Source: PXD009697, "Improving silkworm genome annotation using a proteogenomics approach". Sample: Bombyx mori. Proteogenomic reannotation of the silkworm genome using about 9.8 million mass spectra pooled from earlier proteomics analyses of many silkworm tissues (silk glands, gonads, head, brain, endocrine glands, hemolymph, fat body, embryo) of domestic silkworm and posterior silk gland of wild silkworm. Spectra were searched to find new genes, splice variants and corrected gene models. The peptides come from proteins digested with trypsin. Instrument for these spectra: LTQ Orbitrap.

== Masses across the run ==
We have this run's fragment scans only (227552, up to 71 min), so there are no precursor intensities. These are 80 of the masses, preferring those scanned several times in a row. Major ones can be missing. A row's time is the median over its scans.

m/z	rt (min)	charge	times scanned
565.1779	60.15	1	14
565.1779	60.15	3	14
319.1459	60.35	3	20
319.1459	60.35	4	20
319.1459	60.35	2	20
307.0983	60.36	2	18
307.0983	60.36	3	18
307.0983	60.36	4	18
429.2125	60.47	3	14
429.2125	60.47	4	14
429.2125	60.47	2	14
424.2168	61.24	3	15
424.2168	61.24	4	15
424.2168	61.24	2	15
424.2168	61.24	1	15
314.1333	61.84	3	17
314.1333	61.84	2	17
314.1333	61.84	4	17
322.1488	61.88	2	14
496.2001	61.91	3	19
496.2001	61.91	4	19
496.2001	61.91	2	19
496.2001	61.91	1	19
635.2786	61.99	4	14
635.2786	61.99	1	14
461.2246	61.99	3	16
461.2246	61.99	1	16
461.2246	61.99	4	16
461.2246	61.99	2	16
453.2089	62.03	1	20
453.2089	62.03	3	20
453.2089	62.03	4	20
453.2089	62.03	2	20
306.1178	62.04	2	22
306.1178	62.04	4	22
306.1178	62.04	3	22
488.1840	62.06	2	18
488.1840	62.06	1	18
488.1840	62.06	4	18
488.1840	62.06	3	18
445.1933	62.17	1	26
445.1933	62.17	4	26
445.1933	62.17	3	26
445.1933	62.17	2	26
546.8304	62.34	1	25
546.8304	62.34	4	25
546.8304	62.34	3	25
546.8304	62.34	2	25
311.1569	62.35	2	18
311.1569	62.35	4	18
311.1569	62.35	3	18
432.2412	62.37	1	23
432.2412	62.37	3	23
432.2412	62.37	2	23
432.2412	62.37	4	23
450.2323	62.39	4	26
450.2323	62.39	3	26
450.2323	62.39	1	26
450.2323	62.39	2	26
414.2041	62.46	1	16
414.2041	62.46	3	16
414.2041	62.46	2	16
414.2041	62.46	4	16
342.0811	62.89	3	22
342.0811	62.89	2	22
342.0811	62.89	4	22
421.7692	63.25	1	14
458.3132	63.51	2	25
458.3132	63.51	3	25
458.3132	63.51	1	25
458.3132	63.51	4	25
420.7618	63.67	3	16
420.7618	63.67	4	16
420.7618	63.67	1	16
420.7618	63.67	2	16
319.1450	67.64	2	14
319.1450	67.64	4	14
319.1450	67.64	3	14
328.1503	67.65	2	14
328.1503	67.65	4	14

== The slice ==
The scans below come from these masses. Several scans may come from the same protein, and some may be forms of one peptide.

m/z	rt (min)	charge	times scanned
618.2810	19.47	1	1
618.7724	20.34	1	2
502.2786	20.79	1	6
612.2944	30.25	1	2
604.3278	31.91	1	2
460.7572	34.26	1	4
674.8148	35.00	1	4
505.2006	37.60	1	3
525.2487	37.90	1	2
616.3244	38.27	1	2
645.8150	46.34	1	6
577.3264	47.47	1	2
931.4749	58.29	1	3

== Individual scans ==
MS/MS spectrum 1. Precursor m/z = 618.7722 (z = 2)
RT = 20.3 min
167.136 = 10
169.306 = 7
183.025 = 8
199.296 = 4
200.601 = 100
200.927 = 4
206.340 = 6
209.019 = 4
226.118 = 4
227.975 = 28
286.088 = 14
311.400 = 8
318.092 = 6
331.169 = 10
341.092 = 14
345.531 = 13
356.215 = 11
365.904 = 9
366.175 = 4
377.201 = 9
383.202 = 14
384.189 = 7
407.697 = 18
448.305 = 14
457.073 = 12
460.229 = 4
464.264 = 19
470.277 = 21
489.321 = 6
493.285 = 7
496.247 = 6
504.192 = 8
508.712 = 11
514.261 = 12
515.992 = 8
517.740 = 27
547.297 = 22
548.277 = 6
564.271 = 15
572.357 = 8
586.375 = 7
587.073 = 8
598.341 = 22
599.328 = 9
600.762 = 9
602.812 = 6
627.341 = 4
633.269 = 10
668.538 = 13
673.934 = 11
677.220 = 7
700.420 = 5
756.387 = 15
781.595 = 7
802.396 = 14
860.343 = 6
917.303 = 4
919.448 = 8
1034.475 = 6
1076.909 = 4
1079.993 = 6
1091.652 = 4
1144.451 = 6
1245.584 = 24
First choice: SN[+0.9840]DYELHTEK
ID confidence: strong
Peak labels: 517.740 -> y8^2+; 756.387 -> y6; 514.261 -> y4; 377.201 -> y3; 919.448 -> y7; 1034.475 -> y8; 318.092 -> b3; 860.343 -> b7; 496.247 -> y4-H2O; 460.229 -> y7^2+; 627.341 -> y5

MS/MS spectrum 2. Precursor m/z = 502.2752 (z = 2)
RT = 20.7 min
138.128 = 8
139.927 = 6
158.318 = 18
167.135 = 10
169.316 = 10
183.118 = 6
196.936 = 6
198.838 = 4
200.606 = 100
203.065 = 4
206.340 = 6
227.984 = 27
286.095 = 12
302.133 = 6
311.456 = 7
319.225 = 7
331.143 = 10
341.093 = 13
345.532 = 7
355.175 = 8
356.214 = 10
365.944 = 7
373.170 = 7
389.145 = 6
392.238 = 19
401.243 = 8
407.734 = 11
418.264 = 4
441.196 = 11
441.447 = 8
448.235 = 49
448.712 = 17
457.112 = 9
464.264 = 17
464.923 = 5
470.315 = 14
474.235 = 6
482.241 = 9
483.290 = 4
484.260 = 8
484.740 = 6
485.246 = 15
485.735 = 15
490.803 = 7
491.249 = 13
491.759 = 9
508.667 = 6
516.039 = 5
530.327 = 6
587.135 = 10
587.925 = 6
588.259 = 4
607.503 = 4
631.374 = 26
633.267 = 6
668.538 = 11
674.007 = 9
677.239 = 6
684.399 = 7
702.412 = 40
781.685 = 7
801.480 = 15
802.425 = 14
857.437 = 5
First choice: SDVATNAVVK
ID confidence: very strong
Peak labels: 702.412 -> y7; 631.374 -> y6; 392.238 -> y8-H2O^2+; 801.480 -> y8; 401.243 -> y8^2+; 684.399 -> y7-H2O; 373.170 -> b4; 530.327 -> y5; 302.133 -> b3; 857.437 -> b9; 588.259 -> b6; 203.065 -> b2

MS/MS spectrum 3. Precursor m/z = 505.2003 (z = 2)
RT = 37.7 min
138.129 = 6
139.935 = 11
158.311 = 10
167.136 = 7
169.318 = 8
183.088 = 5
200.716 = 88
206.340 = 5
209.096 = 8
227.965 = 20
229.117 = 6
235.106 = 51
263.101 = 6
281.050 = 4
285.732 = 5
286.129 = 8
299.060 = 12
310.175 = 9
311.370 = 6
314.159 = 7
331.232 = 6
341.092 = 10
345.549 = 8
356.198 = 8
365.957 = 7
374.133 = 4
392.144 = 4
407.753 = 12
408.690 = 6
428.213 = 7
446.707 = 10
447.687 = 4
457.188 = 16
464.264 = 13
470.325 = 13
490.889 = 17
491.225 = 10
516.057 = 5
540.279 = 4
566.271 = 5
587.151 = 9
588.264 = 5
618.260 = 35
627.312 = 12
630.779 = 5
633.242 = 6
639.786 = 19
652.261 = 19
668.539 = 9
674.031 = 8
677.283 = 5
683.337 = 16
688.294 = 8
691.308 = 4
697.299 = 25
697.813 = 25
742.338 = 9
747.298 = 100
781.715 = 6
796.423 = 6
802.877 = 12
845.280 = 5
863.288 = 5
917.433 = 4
First choice: DFEC[+58.0055]FYK
ID confidence: strong
Peak labels: 747.298 -> y5; 235.106 -> a2; 618.260 -> y4; 310.175 -> y2; 263.101 -> b2; 863.288 -> b6; 845.280 -> b6-H2O; 392.144 -> b3; 374.133 -> b3-H2O; 447.687 -> y6^2+

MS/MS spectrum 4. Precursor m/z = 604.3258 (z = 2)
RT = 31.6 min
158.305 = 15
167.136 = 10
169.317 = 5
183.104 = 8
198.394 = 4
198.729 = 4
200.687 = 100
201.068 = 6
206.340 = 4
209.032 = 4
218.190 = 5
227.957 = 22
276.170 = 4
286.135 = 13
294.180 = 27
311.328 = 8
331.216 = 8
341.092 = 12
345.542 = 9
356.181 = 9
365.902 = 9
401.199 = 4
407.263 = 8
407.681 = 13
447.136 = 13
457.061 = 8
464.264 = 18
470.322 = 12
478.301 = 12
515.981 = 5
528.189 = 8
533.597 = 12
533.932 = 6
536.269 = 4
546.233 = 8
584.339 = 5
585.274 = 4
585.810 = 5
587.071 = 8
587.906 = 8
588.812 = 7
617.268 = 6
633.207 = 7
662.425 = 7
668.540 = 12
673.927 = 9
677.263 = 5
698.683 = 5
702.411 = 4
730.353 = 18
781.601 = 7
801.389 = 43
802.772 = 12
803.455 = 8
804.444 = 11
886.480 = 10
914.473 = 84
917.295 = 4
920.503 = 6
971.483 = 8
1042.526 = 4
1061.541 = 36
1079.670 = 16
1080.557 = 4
First choice: MREEAIALFK
ID confidence: very strong
Peak labels: 914.473 -> b8; 801.389 -> b7; 1061.541 -> b9; 294.180 -> y2; 730.353 -> b6; 478.301 -> y4; 886.480 -> a8; 407.263 -> y3; 546.233 -> b4; 662.425 -> y6; 920.503 -> y8; 617.268 -> b5; 276.170 -> y2-H2O; 401.199 -> b7^2+

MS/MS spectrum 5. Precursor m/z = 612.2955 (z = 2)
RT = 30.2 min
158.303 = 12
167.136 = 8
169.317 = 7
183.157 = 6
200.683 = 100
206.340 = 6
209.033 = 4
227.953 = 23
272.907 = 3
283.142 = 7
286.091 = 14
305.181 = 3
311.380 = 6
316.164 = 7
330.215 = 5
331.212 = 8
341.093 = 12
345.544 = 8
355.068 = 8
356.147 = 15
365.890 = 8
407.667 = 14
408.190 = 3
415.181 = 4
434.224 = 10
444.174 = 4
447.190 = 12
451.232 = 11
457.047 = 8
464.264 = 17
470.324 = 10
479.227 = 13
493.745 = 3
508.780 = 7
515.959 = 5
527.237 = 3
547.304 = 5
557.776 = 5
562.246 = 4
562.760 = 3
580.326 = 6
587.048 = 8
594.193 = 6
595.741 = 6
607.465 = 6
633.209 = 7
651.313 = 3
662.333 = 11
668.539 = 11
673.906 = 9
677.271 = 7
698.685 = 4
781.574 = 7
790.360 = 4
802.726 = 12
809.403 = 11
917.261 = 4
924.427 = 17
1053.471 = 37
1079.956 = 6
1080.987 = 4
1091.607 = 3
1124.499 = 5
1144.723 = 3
First choice: VAQ[+0.9840]DFN[+0.9840]IEASK
ID confidence: very strong
Peak labels: 1053.471 -> y9; 924.427 -> y8; 662.333 -> y6; 809.403 -> y7; 434.224 -> y4; 677.271 -> b6; 547.304 -> y5; 1124.499 -> y10; 415.181 -> b4; 790.360 -> b7; 562.246 -> b5; 562.760 -> y10^2+; 305.181 -> y3; 527.237 -> y9^2+

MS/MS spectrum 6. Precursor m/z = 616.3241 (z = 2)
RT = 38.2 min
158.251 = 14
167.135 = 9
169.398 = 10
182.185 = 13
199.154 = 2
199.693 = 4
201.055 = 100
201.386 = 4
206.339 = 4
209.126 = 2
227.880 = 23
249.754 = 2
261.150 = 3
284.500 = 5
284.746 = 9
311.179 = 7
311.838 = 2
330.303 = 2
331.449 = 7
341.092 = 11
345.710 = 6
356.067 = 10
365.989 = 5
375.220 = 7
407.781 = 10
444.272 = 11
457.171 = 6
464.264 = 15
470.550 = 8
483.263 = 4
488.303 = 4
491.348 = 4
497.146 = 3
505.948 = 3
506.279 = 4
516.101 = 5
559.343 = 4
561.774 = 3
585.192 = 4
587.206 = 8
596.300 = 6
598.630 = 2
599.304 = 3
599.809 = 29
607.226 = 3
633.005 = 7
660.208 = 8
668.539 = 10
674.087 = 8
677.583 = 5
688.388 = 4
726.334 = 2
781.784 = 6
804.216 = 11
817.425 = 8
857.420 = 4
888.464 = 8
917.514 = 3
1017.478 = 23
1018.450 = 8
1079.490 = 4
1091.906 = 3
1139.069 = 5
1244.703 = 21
First choice: LTEAEEAIIN[+0.9840]K
ID confidence: weak
Peak labels: 817.425 -> y7; 888.464 -> y8; 375.220 -> y3; 688.388 -> y6; 488.303 -> y4; 857.420 -> b8; 559.343 -> y5; 726.334 -> b7-H2O

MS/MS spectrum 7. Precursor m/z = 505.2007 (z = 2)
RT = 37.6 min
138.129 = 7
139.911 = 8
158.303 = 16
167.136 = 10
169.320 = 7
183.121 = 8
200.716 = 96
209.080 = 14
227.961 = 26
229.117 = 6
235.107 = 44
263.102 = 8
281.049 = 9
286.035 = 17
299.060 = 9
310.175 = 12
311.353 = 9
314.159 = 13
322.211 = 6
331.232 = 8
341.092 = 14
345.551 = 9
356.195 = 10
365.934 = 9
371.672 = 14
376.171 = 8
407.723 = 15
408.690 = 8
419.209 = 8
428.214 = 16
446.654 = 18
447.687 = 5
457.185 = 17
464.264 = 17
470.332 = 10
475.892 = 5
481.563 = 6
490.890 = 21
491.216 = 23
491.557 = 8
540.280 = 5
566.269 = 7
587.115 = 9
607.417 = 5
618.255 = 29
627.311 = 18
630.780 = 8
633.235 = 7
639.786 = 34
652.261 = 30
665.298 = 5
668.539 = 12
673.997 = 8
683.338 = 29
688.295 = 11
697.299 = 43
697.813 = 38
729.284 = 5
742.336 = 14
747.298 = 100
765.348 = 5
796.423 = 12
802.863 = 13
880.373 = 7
The same precursor as scan 3 and at about the same time. Recurring here: scan 3's b2, y2, y4, y5 and y6^2+.
First choice: DFEC[+58.0055]FYK
ID confidence: strong
Peak labels: 747.298 -> y5; 235.107 -> a2; 618.255 -> y4; 310.175 -> y2; 263.102 -> b2; 447.687 -> y6^2+; 729.284 -> y5-H2O

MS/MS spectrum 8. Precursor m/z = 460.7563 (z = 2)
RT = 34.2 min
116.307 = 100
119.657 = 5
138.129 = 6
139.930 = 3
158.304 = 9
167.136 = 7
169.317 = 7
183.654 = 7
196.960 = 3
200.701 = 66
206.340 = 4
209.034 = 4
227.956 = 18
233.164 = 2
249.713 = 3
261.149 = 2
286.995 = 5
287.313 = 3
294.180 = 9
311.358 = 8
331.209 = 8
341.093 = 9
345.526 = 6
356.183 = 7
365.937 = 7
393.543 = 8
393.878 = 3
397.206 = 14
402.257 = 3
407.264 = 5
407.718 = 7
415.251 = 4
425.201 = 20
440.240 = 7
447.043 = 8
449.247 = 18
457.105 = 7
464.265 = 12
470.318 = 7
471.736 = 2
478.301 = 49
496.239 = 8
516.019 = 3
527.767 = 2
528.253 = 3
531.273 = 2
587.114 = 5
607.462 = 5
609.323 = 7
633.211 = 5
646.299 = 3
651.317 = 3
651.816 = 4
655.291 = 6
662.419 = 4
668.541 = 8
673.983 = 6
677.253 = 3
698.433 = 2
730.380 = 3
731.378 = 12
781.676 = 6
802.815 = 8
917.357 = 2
Against scan 4, this peptide measures about 287.14 Da lighter. The peaks in common include scan 4's y2, y3, y4 and y6.
First choice: EEAIALFK
ID confidence: weak
Peak labels: 478.301 -> y4; 425.201 -> b4-H2O; 294.180 -> y2; 496.239 -> b5-H2O; 609.323 -> b6-H2O; 407.264 -> y3; 662.419 -> y6

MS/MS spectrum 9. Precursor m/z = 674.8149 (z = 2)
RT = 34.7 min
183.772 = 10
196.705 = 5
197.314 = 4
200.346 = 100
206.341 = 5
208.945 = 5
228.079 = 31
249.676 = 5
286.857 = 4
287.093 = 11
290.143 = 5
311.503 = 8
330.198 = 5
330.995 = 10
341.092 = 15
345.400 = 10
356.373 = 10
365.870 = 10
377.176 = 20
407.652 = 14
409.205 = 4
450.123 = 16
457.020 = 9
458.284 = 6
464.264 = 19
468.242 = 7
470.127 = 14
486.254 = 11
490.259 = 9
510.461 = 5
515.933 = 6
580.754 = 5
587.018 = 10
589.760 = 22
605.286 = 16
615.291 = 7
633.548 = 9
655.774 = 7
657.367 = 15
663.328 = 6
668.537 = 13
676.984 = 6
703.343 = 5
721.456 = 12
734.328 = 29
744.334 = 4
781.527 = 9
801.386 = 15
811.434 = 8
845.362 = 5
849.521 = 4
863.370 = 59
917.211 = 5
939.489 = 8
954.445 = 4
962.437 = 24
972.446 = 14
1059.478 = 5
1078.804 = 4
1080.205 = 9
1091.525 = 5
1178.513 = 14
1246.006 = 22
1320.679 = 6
First choice: GISQ[+0.9840]VEEDLSDR
ID confidence: strong
Peak labels: 863.370 -> y7; 734.328 -> y6; 962.437 -> y8; 589.760 -> y10^2+; 377.176 -> y3; 605.286 -> y5; 972.446 -> b9; 1178.513 -> y10; 486.254 -> b5; 490.259 -> y4; 615.291 -> b6; 468.242 -> b5-H2O; 290.143 -> y2; 845.362 -> y7-H2O; 1059.478 -> b10; 580.754 -> y10-H2O^2+; 954.445 -> b9-H2O; 744.334 -> b7

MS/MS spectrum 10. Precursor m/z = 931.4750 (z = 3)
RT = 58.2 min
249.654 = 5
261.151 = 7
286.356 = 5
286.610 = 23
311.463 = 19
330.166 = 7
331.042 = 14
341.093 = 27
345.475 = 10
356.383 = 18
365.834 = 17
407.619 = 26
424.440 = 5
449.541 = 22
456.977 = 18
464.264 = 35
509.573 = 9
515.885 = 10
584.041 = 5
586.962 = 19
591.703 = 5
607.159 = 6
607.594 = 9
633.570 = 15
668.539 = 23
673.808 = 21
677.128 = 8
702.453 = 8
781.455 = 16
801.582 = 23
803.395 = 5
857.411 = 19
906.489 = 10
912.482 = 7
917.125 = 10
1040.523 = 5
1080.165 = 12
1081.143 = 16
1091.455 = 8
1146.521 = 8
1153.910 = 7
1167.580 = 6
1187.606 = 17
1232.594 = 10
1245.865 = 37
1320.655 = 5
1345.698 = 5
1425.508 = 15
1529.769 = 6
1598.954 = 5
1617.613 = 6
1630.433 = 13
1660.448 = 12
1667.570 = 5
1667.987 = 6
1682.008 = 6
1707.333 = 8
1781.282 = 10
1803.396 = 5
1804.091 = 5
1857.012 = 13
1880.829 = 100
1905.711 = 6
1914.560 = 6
First choice: VLVYHEGELFPYLFN[+0.9840]IPHYTPDK
ID confidence: weak
Peak labels: 857.411 -> y7; 1187.606 -> b10; 1232.594 -> y10; 1040.523 -> b9; 1345.698 -> y11; 803.395 -> y13^2+

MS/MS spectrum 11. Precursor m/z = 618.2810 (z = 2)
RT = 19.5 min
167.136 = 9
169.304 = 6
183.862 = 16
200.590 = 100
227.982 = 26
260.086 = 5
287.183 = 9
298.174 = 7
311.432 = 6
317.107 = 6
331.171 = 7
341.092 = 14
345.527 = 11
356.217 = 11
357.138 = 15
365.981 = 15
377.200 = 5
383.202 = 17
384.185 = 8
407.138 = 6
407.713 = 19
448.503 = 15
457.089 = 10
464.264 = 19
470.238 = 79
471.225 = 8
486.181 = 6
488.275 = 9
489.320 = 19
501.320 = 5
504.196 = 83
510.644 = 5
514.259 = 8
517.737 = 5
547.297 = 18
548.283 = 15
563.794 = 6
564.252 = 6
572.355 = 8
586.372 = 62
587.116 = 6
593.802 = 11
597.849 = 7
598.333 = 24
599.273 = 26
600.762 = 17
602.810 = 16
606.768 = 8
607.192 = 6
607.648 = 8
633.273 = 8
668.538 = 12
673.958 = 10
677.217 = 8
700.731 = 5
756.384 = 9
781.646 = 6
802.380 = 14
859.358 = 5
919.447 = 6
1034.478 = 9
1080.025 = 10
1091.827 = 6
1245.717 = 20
Compared with scan 1, this peptide measures about 0.98 Da lighter. Recurring here: scan 1's y3, y4, y6, y7, y8 and y8^2+. Moved by the same mass: scan 1's b3 to 317.107, b7 to 859.358.
First choice: SNDYELHTEK
ID confidence: strong
Peak labels: 1034.478 -> y8; 756.384 -> y6; 514.259 -> y4; 317.107 -> b3; 919.447 -> y7; 859.358 -> b7; 377.200 -> y3; 517.737 -> y8^2+

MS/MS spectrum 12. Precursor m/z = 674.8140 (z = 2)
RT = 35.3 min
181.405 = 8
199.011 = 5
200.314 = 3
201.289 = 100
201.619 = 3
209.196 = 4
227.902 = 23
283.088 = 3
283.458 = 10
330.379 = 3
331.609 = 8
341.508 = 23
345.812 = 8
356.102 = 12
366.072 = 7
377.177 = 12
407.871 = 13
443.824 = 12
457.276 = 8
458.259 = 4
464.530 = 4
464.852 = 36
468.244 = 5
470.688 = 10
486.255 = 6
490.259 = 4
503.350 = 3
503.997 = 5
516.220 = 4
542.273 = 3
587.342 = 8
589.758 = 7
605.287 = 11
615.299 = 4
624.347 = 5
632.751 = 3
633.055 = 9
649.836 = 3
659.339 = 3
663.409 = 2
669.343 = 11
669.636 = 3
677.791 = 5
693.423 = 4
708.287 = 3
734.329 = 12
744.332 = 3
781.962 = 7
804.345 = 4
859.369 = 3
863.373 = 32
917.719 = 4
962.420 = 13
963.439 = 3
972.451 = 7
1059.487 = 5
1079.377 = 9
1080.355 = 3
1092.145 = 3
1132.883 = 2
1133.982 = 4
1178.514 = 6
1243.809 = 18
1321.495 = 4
Same precursor as scan 9. The peaks in common include that scan's b10, y3, y4, y5, y6, y7, y10 and y10^2+.
First choice: GISQ[+0.9840]VEEDLSDR
ID confidence: strong
Peak labels: 863.373 -> y7; 377.177 -> y3; 734.329 -> y6; 605.287 -> y5; 589.758 -> y10^2+; 972.451 -> b9; 486.255 -> b5; 1178.514 -> y10; 468.244 -> b5-H2O; 1059.487 -> b10; 490.259 -> y4; 615.299 -> b6; 458.259 -> a5; 859.369 -> b8; 744.332 -> b7

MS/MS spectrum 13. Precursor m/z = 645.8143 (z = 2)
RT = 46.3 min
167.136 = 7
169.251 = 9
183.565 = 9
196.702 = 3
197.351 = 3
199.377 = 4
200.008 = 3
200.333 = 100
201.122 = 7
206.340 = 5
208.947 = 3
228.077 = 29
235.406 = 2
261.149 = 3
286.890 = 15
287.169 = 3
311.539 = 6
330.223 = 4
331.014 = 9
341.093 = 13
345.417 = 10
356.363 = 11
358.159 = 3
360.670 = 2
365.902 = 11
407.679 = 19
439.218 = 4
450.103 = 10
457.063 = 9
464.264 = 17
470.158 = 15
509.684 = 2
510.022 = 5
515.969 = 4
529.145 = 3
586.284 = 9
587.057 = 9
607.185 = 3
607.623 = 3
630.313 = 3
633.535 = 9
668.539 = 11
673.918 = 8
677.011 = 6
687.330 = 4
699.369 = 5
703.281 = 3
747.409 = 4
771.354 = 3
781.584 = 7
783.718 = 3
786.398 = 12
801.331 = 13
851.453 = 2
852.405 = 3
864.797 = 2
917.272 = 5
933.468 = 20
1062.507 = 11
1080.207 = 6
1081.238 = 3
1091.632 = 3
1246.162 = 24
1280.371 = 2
First choice: N[+0.9840]LEFSIFYEK
ID confidence: strong
Peak labels: 933.468 -> y7; 786.398 -> y6; 1062.507 -> y8; 586.284 -> y4; 201.122 -> a2; 699.369 -> y5; 439.218 -> y3; 687.330 -> b6-H2O; 852.405 -> b7; 358.159 -> b3

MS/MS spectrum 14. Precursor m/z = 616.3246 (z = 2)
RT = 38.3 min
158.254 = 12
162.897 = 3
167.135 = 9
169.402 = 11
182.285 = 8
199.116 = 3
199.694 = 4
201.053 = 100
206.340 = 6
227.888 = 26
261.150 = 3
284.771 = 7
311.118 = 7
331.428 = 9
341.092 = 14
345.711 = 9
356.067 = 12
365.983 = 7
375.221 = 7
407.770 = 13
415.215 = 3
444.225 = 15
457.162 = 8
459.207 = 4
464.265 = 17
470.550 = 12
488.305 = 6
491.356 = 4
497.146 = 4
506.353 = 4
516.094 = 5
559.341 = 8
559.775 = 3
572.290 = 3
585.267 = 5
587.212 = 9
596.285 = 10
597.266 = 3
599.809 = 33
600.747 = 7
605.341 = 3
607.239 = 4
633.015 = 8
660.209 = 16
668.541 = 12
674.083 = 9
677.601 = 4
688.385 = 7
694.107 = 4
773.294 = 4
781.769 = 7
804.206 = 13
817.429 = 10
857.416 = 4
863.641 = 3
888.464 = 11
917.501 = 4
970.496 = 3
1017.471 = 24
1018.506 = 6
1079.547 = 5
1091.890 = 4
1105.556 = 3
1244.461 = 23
First choice: LTEAEEAIIN[+0.9840]K
ID confidence: moderate
Peak labels: 888.464 -> y8; 817.429 -> y7; 559.341 -> y5; 375.221 -> y3; 688.385 -> y6; 488.305 -> y4; 857.416 -> b8; 970.496 -> b9; 559.775 -> y10^2+; 415.215 -> b4

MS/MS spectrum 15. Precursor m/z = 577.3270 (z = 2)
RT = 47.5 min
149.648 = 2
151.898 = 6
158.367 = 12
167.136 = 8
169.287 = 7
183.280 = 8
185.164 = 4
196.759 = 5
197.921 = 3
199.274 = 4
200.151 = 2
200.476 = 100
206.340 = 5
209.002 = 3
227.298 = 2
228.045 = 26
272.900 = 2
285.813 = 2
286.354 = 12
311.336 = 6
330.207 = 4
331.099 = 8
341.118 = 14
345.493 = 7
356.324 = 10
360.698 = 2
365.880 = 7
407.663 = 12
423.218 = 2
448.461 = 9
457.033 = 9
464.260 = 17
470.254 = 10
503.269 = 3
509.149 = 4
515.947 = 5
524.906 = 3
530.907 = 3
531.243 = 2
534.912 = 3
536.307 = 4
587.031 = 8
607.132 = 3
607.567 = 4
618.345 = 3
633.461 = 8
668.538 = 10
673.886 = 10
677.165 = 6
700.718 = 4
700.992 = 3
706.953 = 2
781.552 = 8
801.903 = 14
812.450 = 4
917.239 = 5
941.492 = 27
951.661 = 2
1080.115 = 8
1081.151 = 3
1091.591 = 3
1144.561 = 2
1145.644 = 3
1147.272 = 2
First choice: IVQ[+0.9840]YIIEFK
ID confidence: weak
Peak labels: 941.492 -> y7; 812.450 -> y6; 185.164 -> a2; 536.307 -> y4; 618.345 -> b5; 423.218 -> y3

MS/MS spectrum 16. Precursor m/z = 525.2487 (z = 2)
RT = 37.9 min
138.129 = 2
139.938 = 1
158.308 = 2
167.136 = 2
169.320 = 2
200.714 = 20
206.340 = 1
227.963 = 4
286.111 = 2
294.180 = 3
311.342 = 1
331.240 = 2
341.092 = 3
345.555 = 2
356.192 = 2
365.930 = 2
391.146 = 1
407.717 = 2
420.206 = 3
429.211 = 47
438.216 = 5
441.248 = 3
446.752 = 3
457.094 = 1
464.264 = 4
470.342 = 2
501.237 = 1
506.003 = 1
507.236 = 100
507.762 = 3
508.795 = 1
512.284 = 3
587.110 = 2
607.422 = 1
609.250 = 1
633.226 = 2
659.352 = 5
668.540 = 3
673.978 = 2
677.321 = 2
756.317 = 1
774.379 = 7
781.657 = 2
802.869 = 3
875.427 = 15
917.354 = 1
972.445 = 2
First choice: SSTDFAFFK
ID confidence: very strong
Peak labels: 429.211 -> y7-H2O^2+; 875.427 -> y7; 774.379 -> y6; 659.352 -> y5; 438.216 -> y7^2+; 512.284 -> y4; 441.248 -> y3; 294.180 -> y2; 756.317 -> b7; 391.146 -> b4; 609.250 -> b6

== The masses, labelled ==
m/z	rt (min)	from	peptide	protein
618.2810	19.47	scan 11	SNDYELHTEK	Arylphorin (G9I6Y1)
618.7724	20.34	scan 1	SN[+0.9840]DYELHTEK	Arylphorin (G9I6Y1)
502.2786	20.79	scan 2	SDVATNAVVK	Arylphorin (G9I6Y1)
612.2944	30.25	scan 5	VAQ[+0.9840]DFN[+0.9840]IEASK	Arylphorin (G9I6Y1)
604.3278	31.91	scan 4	MREEAIALFK	Arylphorin (G9I6Y1)
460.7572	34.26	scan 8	EEAIALFK (uncertain)	Arylphorin (G9I6Y1), if the peptide is right
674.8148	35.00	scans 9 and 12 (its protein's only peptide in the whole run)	GISQ[+0.9840]VEEDLSDR	BmPP (rests on one peptide)
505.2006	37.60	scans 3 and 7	DFEC[+58.0055]FYK	Arylphorin (G9I6Y1)
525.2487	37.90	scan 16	SSTDFAFFK	Arylphorin (G9I6Y1)
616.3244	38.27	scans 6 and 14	LTEAEEAIIN[+0.9840]K (uncertain)	RpS8, if the peptide is right
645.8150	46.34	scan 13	N[+0.9840]LEFSIFYEK	Arylphorin (G9I6Y1)
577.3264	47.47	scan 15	IVQ[+0.9840]YIIEFK (only a guess)	Arylphorin (G9I6Y1), if the peptide is right
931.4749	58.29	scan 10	VLVYHEGELFPYLFN[+0.9840]IPHYTPDK (only a guess)	Arylphorin (G9I6Y1), if the peptide is right

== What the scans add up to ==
- Scans 1, 2, 3, 4, 5, 7, 11, 13 and 16: 7 peptides of Arylphorin (100862800, G9I6Y1). These scans cover residues 57-67, 91-110, 117-123, 313-322, 514-523 and 566-574 of its 696 residues. Scans 8, 10 and 15 may belong here too.